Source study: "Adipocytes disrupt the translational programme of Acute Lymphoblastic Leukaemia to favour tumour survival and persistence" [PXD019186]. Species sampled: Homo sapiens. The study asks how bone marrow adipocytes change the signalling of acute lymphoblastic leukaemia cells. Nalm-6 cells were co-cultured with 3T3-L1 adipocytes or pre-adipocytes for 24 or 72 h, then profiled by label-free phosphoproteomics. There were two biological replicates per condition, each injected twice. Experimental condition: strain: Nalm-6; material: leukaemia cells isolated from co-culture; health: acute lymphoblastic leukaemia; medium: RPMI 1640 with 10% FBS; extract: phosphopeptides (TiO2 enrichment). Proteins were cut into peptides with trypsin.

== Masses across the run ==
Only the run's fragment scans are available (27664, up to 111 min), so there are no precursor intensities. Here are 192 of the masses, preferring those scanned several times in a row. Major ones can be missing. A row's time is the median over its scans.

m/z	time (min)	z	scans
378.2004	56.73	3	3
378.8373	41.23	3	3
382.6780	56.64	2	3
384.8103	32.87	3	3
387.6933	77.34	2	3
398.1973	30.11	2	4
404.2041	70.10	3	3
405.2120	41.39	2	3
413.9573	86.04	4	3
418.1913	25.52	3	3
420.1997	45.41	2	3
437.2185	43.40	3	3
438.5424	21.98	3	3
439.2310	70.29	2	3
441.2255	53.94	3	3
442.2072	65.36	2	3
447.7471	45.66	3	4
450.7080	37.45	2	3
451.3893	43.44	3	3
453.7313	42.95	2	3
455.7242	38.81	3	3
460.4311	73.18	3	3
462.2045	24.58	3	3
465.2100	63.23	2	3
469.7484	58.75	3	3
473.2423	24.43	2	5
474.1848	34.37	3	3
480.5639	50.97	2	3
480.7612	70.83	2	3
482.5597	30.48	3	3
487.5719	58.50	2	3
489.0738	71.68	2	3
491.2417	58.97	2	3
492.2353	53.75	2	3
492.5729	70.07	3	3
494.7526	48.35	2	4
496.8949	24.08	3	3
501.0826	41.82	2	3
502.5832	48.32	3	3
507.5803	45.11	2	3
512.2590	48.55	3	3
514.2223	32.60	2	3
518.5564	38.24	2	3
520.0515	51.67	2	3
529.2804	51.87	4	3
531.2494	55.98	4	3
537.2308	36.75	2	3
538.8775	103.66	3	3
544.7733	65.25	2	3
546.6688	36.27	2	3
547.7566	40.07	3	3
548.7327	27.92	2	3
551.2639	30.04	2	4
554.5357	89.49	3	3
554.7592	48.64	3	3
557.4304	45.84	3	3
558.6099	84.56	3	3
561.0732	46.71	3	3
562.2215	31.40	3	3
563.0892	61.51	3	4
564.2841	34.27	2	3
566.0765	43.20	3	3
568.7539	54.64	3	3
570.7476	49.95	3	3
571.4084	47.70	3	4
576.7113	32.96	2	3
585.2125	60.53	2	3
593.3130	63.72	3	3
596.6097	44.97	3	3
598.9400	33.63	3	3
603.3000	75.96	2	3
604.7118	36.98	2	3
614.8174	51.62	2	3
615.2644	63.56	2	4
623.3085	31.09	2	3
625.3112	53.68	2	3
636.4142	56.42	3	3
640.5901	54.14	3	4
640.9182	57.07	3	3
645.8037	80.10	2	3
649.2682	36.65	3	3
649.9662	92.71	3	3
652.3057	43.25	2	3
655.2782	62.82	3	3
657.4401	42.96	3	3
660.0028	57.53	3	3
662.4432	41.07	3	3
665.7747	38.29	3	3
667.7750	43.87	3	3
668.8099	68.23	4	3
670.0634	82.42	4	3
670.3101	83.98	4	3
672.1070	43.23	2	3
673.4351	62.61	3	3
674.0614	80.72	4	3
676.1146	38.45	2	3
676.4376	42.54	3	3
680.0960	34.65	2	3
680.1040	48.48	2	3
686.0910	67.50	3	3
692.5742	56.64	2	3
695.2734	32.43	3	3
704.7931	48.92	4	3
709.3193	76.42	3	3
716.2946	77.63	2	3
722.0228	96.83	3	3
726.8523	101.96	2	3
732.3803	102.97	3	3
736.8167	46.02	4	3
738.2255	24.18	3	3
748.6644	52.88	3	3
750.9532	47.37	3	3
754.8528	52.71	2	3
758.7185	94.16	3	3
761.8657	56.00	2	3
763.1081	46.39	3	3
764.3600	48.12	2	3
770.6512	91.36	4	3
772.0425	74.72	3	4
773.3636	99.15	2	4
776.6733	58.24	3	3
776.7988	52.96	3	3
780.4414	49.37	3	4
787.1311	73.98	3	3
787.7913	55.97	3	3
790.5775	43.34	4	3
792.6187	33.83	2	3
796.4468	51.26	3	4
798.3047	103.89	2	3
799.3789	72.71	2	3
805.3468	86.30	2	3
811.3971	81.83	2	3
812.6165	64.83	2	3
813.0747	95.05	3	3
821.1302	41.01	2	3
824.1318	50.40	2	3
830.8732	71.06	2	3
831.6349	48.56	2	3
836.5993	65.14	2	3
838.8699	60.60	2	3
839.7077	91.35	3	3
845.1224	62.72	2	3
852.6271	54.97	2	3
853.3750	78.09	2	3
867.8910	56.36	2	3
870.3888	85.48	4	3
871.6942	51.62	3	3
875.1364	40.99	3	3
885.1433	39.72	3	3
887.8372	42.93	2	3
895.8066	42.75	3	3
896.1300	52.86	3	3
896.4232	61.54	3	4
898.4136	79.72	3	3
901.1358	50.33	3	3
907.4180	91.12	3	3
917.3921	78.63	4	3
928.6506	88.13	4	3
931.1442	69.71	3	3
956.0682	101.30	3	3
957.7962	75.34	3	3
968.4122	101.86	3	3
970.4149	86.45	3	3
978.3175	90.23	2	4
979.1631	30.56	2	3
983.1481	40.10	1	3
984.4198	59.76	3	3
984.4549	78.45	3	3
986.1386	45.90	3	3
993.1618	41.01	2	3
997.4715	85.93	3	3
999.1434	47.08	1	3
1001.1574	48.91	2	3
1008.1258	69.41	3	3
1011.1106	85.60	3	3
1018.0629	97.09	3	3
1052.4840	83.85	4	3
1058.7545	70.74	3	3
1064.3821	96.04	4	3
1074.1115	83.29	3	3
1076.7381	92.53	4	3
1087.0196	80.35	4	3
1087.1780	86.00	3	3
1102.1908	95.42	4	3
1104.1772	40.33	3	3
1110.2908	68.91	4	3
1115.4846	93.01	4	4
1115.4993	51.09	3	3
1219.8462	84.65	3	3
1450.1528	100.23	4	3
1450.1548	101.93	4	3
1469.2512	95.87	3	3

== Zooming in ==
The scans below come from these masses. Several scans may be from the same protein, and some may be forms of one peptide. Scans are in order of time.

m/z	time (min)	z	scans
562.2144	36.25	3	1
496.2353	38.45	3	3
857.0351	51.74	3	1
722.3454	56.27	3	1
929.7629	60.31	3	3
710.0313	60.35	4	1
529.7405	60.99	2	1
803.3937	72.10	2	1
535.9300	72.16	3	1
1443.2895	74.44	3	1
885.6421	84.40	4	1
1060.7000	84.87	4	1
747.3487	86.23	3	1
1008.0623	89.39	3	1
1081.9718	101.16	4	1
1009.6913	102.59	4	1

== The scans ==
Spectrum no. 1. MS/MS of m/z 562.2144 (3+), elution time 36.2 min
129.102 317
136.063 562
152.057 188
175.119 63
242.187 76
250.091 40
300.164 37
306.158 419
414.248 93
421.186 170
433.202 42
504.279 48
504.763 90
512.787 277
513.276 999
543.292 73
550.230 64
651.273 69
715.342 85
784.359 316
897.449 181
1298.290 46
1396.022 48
Labelled peaks: 175.119 is y1 | 306.158 is y2 | 421.186 is y3 | 550.230 is y4 | 651.273 is y5 | 129.102 is b2^2+
Hits:
- KKS[Phospho]VGGDS[Phospho]DTEDMR (0.85)
- something unlisted (0.15)
Protein: Protein TASOR (TASOR, Q9UK61)

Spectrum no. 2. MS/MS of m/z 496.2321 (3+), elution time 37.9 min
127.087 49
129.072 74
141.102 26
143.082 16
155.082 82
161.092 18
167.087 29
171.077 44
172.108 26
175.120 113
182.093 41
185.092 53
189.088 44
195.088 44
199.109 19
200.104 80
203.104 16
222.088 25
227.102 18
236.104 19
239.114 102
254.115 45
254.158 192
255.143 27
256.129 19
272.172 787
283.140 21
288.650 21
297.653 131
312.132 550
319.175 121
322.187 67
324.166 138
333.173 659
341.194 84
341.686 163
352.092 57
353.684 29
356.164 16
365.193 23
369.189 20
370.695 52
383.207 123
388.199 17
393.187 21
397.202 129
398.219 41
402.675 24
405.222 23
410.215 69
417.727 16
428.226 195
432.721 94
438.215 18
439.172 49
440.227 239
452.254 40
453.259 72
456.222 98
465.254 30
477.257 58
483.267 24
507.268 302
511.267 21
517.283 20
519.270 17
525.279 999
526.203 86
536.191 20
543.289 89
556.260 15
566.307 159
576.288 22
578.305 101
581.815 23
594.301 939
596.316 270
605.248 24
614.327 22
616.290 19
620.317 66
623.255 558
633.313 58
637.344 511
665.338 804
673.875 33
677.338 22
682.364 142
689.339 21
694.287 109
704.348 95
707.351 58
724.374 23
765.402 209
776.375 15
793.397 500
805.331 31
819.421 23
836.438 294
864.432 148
Labelled peaks: 175.120 is y1 | 272.172 is y2 | 439.172 is y3 | 526.203 is y4 | 623.255 is y5 | 312.132 is y5^2+ | 694.287 is y6 | 254.158 is b2 | 383.207 is b3 | 440.227 is b4 | 594.301 is b6 | 297.653 is b6^2+ | 665.338 is b7 | 333.173 is b7^2+ | 793.397 is b8 | 397.202 is b8^2+ | 864.432 is b9 | 432.721 is b9^2+ | 255.143 is y2-NH3 | 341.194 is y3-H3PO4 | 428.226 is y4-H3PO4 | 525.279 is y5-H3PO4 | 605.248 is y5-H2O | 596.316 is y6-H3PO4 | 724.374 is y7-H3PO4 | 805.331 is y7-NH3 | 402.675 is y7-H2O^2+ | 365.193 is b3-H2O | 519.270 is b5-H2O | 576.288 is b6-H2O | 288.650 is b6-H2O^2+ | 324.166 is b7-H2O^2+ | 776.375 is b8-NH3 | 388.199 is b8-H2O^2+ | 566.307 is a6 | 637.344 is a7 | 765.402 is a8 | 836.438 is a9 | 127.087 is int(GP-CO) | 155.082 is int(GP) | 172.108 is int(AQ-CO) | 185.092 is int(PS) | 199.109 is int(PE-CO) | 200.104 is int(AQ) | 227.102 is int(PE) | 256.129 is int(APS) | 283.140 is int(GPGA) | 352.092 is int(PSS[Phospho])
Hits:
- RPEGPGAQAPSS[Phospho]PR (0.99)
Protein: Alpha-taxilin (TXLNA, P40222)

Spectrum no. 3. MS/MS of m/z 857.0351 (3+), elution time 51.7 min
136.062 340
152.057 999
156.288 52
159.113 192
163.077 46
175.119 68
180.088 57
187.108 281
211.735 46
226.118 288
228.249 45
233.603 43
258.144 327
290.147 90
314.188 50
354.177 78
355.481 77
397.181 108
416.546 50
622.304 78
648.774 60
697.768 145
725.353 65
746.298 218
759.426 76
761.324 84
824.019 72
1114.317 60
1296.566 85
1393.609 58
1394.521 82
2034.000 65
Labelled peaks: 175.119 is y1 | 290.147 is y2 | 746.298 is y6 | 1394.521 is y11 | 697.768 is y11^2+ | 187.108 is b2 | 258.144 is b3 | 725.353 is b8 | 648.774 is y11-H3PO4^2+ | 761.324 is y13-H3PO4^2+ | 159.113 is a2 | 226.118 is int(APG) | 354.177 is int(QPQ) | 397.181 is int(PGNQ)
Hits:
- SVAAPGNQPQPQPQQQS[Phospho]PEDDDR (0.90)
Protein: Basic leucine zipper transcriptional factor ATF-like 3 (BATF3, Q9NR55)

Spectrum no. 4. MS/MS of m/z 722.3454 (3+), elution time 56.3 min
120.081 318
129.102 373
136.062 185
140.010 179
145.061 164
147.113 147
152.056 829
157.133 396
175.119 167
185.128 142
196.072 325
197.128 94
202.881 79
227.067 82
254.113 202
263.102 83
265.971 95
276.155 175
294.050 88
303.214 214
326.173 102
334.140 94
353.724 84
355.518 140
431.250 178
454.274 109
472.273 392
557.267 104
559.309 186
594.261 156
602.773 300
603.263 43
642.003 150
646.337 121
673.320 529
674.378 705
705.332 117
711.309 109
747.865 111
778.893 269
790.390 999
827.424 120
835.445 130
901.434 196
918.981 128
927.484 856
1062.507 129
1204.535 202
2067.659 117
Labelled peaks: 147.113 is y1 | 276.155 is y2 | 472.273 is y4 | 559.309 is y5 | 646.337 is y6 | 790.390 is y8 | 1062.507 is y11 | 778.893 is y15^2+ | 835.445 is y16^2+ | 927.484 is y18^2+ | 145.061 is b2 | 129.102 is y1-H2O | 454.274 is y4-H2O | 901.434 is y9-NH3 | 918.981 is y18-NH3^2+ | 294.050 is b3-H2O | 326.173 is int(PVE)
Hits:
- GSS[Phospho]PSIRPIQGSQGSSSPVEK (0.98)
Protein: Ubiquitin carboxyl-terminal hydrolase BAP1 (BAP1, Q92560)

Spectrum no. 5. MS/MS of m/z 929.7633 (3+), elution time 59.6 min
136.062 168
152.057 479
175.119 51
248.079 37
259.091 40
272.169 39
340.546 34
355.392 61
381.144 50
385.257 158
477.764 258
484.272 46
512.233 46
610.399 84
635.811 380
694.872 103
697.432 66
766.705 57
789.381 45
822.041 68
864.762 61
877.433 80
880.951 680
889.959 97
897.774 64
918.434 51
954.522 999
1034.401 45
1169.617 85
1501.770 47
Labelled peaks: 175.119 is y1 | 385.257 is y3 | 610.399 is y5 | 697.432 is y6 | 954.522 is y8 | 477.764 is y8^2+ | 1169.617 is y10 | 877.433 is y16^2+ | 259.091 is b2 | 1034.401 is b9 | 512.233 is b5-H2O
Hits:
- EEASLLSHS[Phospho]PGTSNQSQPC[Carbamidomethyl]SPKPIR (0.45)
- EEAS[Phospho]LLSHSPGTSNQSQPC[Carbamidomethyl]SPKPIR (0.25)
- EEASLLS[Phospho]HSPGTSNQSQPC[Carbamidomethyl]SPKPIR (0.15)
- something unlisted (0.15)
Same sequence; the site is what is uncertain.
Protein: mRNA (2'-O-methyladenosine-N(6)-)-methyltransferase (PCIF1, Q9H4Z3)

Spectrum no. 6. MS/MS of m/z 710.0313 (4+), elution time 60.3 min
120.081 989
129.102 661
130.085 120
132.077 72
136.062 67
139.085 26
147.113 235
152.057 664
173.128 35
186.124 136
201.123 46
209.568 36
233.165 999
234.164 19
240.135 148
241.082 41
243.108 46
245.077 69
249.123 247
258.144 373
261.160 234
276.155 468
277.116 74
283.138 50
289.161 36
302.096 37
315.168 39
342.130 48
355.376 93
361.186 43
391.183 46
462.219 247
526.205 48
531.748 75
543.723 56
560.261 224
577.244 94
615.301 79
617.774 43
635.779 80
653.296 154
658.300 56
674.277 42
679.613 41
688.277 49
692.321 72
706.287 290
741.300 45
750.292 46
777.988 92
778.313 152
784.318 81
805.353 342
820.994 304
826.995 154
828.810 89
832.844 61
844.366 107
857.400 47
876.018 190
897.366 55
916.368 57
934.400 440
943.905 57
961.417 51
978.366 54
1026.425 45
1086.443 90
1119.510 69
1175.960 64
Labelled peaks: 147.113 is y1 | 276.155 is y2 | 391.183 is y3 | 462.219 is y4 | 577.244 is y5 | 706.287 is y6 | 805.353 is y7 | 934.400 is y8 | 531.748 is y9^2+ | 1119.510 is y10 | 560.261 is y10^2+ | 617.774 is y11^2+ | 653.296 is y12^2+ | 832.844 is y15^2+ | 897.366 is y16^2+ | 961.417 is y17^2+ | 679.613 is y18^3+ | 261.160 is b2 | 129.102 is y1-H2O | 130.085 is y1-NH3 | 258.144 is y2-H2O | 688.277 is y6-H2O | 233.165 is a2 | 186.124 is int(GK) | 245.077 is int(ED) | 249.123 is int(FE-CO) | 277.116 is int(FE) | 302.096 is int(DAD) | 315.168 is int(GKE) | 120.081 is F immonium
Hits:
- LFEES[Phospho]DDKEDEDADGKEVEDADEK (0.99)
Protein: 17S U2 SnRNP complex component HTATSF1 (HTATSF1, O43719)

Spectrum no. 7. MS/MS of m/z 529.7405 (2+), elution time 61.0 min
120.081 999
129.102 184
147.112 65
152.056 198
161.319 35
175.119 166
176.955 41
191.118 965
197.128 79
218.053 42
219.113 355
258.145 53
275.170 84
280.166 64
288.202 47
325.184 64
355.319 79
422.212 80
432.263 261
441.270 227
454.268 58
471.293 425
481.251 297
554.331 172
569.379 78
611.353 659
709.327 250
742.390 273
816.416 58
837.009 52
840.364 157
Labelled peaks: 147.112 is y1 | 275.170 is y2 | 471.293 is y4 | 709.327 is y6 | 840.364 is y7 | 219.113 is b2 | 129.102 is y1-H2O | 258.145 is y2-NH3 | 454.268 is y4-NH3 | 554.331 is y5-H3PO4 | 611.353 is y6-H3PO4 | 742.390 is y7-H3PO4 | 191.118 is a2 | 197.128 is int(PV) | 325.184 is int(PVQ) | 120.081 is F immonium
Hits:
- AFMGT[Phospho]PVQK (0.99)
Protein: Proliferation marker protein Ki-67 (MKI67, P46013)

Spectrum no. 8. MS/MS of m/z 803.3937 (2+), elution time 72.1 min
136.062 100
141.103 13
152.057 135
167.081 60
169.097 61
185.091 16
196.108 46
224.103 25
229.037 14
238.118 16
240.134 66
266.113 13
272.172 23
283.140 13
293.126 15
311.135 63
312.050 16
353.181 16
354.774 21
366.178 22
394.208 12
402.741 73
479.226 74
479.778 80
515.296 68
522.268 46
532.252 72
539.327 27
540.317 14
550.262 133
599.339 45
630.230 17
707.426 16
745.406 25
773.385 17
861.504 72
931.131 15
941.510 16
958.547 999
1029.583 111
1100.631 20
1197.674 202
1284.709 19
Labelled peaks: 272.172 is y2 | 539.327 is y5 | 707.426 is y7 | 402.741 is y8^2+ | 861.504 is y9 | 958.547 is y10 | 479.778 is y10^2+ | 1029.583 is y11 | 515.296 is y11^2+ | 1100.631 is y12 | 1197.674 is y13 | 599.339 is y13^2+ | 1284.709 is y14 | 224.103 is b3-H3PO4 | 311.135 is b4-H3PO4 | 479.226 is b6-H3PO4 | 550.262 is b7-H3PO4 | 630.230 is b7-H2O | 141.103 is int(PA-CO) | 167.081 is int(PS-H2O) | 169.097 is int(PA) | 185.091 is int(PS) | 240.134 is int(PAA) | 353.181 is int(PSPA) | 394.208 is int(PAAPG)
Hits:
- GS[Phospho]PSPAAPGPPAGPLPR (0.90)
- GSPS[Phospho]PAAPGPPAGPLPR (0.10)
Same sequence; the site is what is uncertain.
Protein: Capping protein, Arp2/3 and myosin-I linker protein 2 (CARMIL2, Q6F5E8)

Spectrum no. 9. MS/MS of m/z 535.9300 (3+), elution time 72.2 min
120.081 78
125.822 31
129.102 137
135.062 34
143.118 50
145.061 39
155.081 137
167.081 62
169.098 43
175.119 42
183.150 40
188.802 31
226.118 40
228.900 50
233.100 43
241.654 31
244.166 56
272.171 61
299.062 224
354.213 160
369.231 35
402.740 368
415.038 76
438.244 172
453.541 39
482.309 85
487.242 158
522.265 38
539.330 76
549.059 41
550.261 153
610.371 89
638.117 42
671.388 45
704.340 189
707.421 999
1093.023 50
The same neutral mass as scan 8, at another charge and at about the same time. A modification may sit on another residue here, which would move the fragments between the two sites. The peaks in common include scan 8's y2, y5, y7 and y8^2+.
Labelled peaks: 175.119 is y1 | 272.171 is y2 | 482.309 is y4 | 539.330 is y5 | 610.371 is y6 | 707.421 is y7 | 354.213 is y7^2+ | 402.740 is y8^2+ | 145.061 is b2 | 550.261 is b7-H3PO4 | 704.340 is b9-H3PO4 | 155.081 is int(PG) | 169.098 is int(PA) | 226.118 is int(APG)
Hits:
- GSPS[Phospho]PAAPGPPAGPLPR (0.90)
- GS[Phospho]PSPAAPGPPAGPLPR (0.10)
Same sequence; the site is what is uncertain.
Protein: Capping protein, Arp2/3 and myosin-I linker protein 2 (CARMIL2, Q6F5E8)

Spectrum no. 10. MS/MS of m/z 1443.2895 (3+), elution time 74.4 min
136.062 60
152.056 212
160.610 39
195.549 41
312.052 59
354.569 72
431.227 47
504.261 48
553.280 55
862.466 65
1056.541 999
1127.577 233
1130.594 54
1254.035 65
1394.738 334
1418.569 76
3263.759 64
Labelled peaks: 504.261 is y4 | 1056.541 is y9 | 1127.577 is y10 | 1394.738 is y13 | 1254.035 is b24-H3PO4^2+ | 1418.569 is b27-H3PO4^2+ | 553.280 is int(PPC[Carbamidomethyl]VV)
Hits:
- VKLDDDS[Phospho]DDDEESKEGQESSSSAANTNPAVAPPC[Carbamidomethyl]VVVEEK (0.10)
- VKLDDDSDDDEESKEGQESSSS[Phospho]AANTNPAVAPPC[Carbamidomethyl]VVVEEK (0.10)
- VKLDDDSDDDEESKEGQES[Phospho]SSSAANTNPAVAPPC[Carbamidomethyl]VVVEEK (0.10)
- VKLDDDSDDDEESKEGQESS[Phospho]SSAANTNPAVAPPC[Carbamidomethyl]VVVEEK (0.10)
- something unlisted (0.60)
Same sequence; the site is what is uncertain.
Protein: Splicing factor, suppressor of white-apricot homolog (SFSWAP, Q12872), if the peptide is right

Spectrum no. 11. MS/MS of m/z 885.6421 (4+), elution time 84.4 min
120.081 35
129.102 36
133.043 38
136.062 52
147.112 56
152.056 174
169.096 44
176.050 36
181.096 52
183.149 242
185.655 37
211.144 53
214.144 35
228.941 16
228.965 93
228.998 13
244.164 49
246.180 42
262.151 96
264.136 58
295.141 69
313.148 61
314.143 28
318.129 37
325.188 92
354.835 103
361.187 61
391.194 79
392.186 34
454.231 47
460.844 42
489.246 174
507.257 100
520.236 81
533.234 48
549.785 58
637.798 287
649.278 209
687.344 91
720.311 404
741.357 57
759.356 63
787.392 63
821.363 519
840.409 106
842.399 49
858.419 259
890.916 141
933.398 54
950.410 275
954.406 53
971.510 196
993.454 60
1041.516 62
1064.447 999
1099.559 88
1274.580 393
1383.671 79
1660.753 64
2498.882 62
Labelled peaks: 262.151 is y2 | 391.194 is y3 | 520.236 is y4 | 649.278 is y5 | 720.311 is y6 | 821.363 is y7 | 950.410 is y8 | 1064.447 is y9 | 1274.580 is y11 | 637.798 is y11^2+ | 842.399 is y15^2+ | 890.916 is y16^2+ | 169.096 is b2 | 759.356 is b8 | 858.419 is b9 | 971.510 is b10 | 1099.559 is b11 | 840.409 is b9-H2O | 1383.671 is b14-H3PO4 | 183.149 is int(PL-CO) | 211.144 is int(PL) | 295.141 is int(PSQ-H2O) | 313.148 is int(PSQ) | 318.129 is int(STE) | 325.188 is int(PLN) | 454.231 is int(PLNE) | 507.257 is int(PPPSQ)
Hits:
- APVSSTESVIQSNT[Phospho]PT[Phospho]PPPSQPLNETAEEESR (0.70)
- APVSSTESVIQS[Phospho]NTPT[Phospho]PPPSQPLNETAEEESR (0.25)
Same sequence; the site is what is uncertain.
Protein: Echinoderm microtubule-associated protein-like 4 (EML4, Q9HC35)

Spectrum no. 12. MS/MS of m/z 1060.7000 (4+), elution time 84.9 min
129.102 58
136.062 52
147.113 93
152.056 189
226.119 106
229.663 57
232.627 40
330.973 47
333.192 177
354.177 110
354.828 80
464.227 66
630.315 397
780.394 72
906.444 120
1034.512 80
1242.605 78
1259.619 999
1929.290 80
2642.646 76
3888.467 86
Labelled peaks: 147.113 is y1 | 333.192 is y2 | 464.227 is y3 | 906.444 is y7 | 1034.512 is y8 | 1259.619 is y10 | 630.315 is y10^2+ | 129.102 is y1-H2O | 1242.605 is y10-NH3 | 226.119 is int(QP) | 354.177 is int(QPQ)
Hits:
- YGTELNQGDM[Oxidation]KPPS[Phospho]YDSDEGNETEVQPQQNSQLMWK (0.20)
- YGTELNQGDM[Oxidation]KPPSYDS[Phospho]DEGNETEVQPQQNSQLMWK (0.20)
- YGTELNQGDM[Oxidation]KPPSYDSDEGNET[Phospho]EVQPQQNSQLMWK (0.10)
- YGT[Phospho]ELNQGDM[Oxidation]KPPSYDSDEGNETEVQPQQNSQLMWK (0.10)
- something unlisted (0.40)
Same sequence; the site is what is uncertain.
Protein: Striatin (STRN, O43815), if the peptide is right

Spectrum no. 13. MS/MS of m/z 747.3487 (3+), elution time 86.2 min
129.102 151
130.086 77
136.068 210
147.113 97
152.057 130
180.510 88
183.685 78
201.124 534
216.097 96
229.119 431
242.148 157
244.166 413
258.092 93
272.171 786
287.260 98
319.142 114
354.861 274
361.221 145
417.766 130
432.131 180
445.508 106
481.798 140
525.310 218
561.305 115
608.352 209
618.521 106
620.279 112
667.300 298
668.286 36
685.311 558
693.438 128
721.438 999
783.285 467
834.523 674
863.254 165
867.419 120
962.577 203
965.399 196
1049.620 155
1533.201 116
Labelled peaks: 272.171 is y2 | 783.285 is y6 | 608.352 is b6 | 721.438 is b7 | 361.221 is b7^2+ | 834.523 is b8 | 417.766 is b8^2+ | 962.577 is b9 | 481.798 is b9^2+ | 1049.620 is b10 | 525.310 is b10^2+ | 685.311 is y6-H3PO4 | 965.399 is y8-H3PO4 | 693.438 is a7 | 216.097 is int(QS) | 242.148 is int(LQ) | 258.092 is int(PC[Carbamidomethyl])
Hits:
- GSRPPLILQSQS[Phospho]LPC[Carbamidomethyl]SS[Phospho]PR (0.80)
- GSRPPLILQSQS[Phospho]LPC[Carbamidomethyl]S[Phospho]SPR (0.10)
- something unlisted (0.10)
Same sequence; the site is what is uncertain.
Protein: Nipped-B-like protein (NIPBL, Q6KC79)

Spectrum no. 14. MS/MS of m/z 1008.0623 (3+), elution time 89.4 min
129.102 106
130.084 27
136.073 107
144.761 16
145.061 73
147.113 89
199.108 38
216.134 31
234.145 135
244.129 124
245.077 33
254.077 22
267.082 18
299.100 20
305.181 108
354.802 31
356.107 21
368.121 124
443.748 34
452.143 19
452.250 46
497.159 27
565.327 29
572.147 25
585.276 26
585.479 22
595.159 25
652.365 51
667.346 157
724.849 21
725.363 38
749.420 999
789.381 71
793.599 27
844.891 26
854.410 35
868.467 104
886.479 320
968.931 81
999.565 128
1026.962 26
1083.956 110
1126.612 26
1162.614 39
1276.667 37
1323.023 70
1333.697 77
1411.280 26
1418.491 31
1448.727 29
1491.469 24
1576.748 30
Labelled peaks: 147.113 is y1 | 234.145 is y2 | 305.181 is y3 | 452.250 is y4 | 565.327 is y5 | 652.365 is y6 | 749.420 is y7 | 886.479 is y8 | 443.748 is y8^2+ | 999.565 is y9 | 1162.614 is y10 | 1276.667 is y11 | 1333.697 is y12 | 667.346 is y12^2+ | 1448.727 is y13 | 789.381 is y14^2+ | 968.931 is y17^2+ | 1083.956 is y19^2+ | 145.061 is b2 | 244.129 is b3 | 129.102 is y1-H2O | 130.084 is y1-NH3 | 868.467 is y8-H2O | 844.891 is y15-H2O^2+ | 216.134 is a3 | 245.077 is int(ED) | 136.073 is Y immonium
Hits:
- SGVSS[Phospho]DNEDDDDEEDGNYLHPSLFASK (0.60)
- SGVS[Phospho]SDNEDDDDEEDGNYLHPSLFASK (0.40)
Same sequence; the site is what is uncertain.
Protein: Splicing factor, suppressor of white-apricot homolog (SFSWAP, Q12872)

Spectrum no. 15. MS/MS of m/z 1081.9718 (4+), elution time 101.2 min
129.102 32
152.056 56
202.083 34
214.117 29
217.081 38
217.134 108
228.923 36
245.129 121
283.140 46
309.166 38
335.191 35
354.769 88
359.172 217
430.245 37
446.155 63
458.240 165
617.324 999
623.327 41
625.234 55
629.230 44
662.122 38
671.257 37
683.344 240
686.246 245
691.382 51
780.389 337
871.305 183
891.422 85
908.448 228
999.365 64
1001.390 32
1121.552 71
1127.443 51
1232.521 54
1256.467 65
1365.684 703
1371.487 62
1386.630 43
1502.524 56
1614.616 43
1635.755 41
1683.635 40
Labelled peaks: 335.191 is y3 | 617.324 is y6 | 309.166 is y6^2+ | 780.389 is y7 | 908.448 is y8 | 1121.552 is y10 | 1365.684 is y12 | 683.344 is y12^2+ | 625.234 is b5 | 871.305 is b7 | 999.365 is b8 | 1256.467 is b10 | 1371.487 is b11 | 686.246 is b11^2+ | 1502.524 is b12 | 129.102 is y1-H2O | 891.422 is y8-NH3 | 202.083 is int(NS) | 214.117 is int(NV) | 217.081 is int(SE) | 217.134 is int(PF-CO) | 245.129 is int(PF) | 283.140 is int(PGQ) | 359.172 is int(PFN) | 446.155 is int(SEND) | 458.240 is int(PFNV)
Hits:
- VRS[Phospho]SDMDQQEDMISGVENSNVSENDIPFNVQYPGQTSK (0.50)
- VRSS[Phospho]DMDQQEDMISGVENSNVSENDIPFNVQYPGQTSK (0.35)
Same sequence; the site is what is uncertain.
Protein: Nipped-B-like protein (NIPBL, Q6KC79)

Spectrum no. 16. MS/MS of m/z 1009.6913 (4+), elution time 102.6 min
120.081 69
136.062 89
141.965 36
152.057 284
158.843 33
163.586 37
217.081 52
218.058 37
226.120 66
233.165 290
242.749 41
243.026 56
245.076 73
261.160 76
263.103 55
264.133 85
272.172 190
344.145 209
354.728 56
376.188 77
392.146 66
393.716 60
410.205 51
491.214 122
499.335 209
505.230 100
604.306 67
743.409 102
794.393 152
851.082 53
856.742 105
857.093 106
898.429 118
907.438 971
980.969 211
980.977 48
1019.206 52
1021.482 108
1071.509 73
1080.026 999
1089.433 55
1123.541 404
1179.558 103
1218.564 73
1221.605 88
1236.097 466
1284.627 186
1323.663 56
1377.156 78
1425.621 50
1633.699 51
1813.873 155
Labelled peaks: 272.172 is y2 | 499.335 is y4 | 743.409 is y6 | 1221.605 is y10 | 794.393 is y14^2+ | 1813.873 is y16 | 907.438 is y16^2+ | 980.977 is y17^2+ | 1080.026 is y19^2+ | 1123.541 is y20^2+ | 1236.097 is y22^2+ | 1284.627 is y23^2+ | 856.742 is y23^3+ | 1425.621 is y25^2+ | 261.160 is b2 | 376.188 is b3 | 505.230 is b4 | 898.429 is y16-H2O^2+ | 1071.509 is y19-NH3^2+ | 233.165 is a2 | 217.081 is int(DE-CO) | 218.058 is int(GC[Carbamidomethyl]) | 226.120 is int(PQ) | 245.076 is int(DE) | 263.103 is int(FD) | 344.145 is int(DEV) | 392.146 is int(FDE) | 410.205 is int(PPQS) | 491.214 is int(FDEV) | 120.081 is F immonium
Hits:
- IFDEVMGC[Carbamidomethyl]FSDS[Phospho]PPQSPTFPEAGHTSLYDEDKVPR (0.75)
- IFDEVMGC[Carbamidomethyl]FS[Phospho]DSPPQSPTFPEAGHTSLYDEDKVPR (0.20)
Same sequence; the site is what is uncertain.
Protein: Acetyl-CoA carboxylase 1 (ACACA, Q13085)

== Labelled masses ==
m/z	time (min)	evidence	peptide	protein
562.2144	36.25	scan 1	KKS[Phospho]VGGDS[Phospho]DTEDMR	TASOR
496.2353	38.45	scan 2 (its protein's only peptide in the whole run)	RPEGPGAQAPSS[Phospho]PR	TXLNA (rests on one peptide)
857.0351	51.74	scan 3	SVAAPGNQPQPQPQQQS[Phospho]PEDDDR	BATF3
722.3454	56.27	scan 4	GSS[Phospho]PSIRPIQGSQGSSSPVEK	BAP1
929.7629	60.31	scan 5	EEASLLSHS[Phospho]PGTSNQSQPC[Carbamidomethyl]SPKPIR (site uncertain)	PCIF1
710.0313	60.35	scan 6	LFEES[Phospho]DDKEDEDADGKEVEDADEK	HTATSF1
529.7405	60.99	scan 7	AFMGT[Phospho]PVQK	MKI67
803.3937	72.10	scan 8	GS[Phospho]PSPAAPGPPAGPLPR (site uncertain)	CARMIL2
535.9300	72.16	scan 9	GSPS[Phospho]PAAPGPPAGPLPR (site uncertain)	CARMIL2
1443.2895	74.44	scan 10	VKLDDDS[Phospho]DDDEESKEGQESSSSAANTNPAVAPPC[Carbamidomethyl]VVVEEK (only a guess)	SFSWAP, if the peptide is right
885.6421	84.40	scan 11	APVSSTESVIQSNT[Phospho]PT[Phospho]PPPSQPLNETAEEESR (site uncertain)	EML4
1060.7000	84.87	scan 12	YGTELNQGDM[Oxidation]KPPS[Phospho]YDSDEGNETEVQPQQNSQLMWK (only a guess)	STRN, if the peptide is right
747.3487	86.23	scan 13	GSRPPLILQSQS[Phospho]LPC[Carbamidomethyl]SS[Phospho]PR (site uncertain)	NIPBL
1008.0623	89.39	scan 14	SGVSS[Phospho]DNEDDDDEEDGNYLHPSLFASK (site uncertain)	SFSWAP
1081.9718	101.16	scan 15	VRS[Phospho]SDMDQQEDMISGVENSNVSENDIPFNVQYPGQTSK (site uncertain)	NIPBL
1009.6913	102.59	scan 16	IFDEVMGC[Carbamidomethyl]FSDS[Phospho]PPQSPTFPEAGHTSLYDEDKVPR (site uncertain)	ACACA

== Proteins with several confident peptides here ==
- Scans 13 and 15: 2 peptides of Nipped-B-like protein (NIPBL, Q6KC79). These scans cover residues 290-308 and 365-402 of its 2804 residues.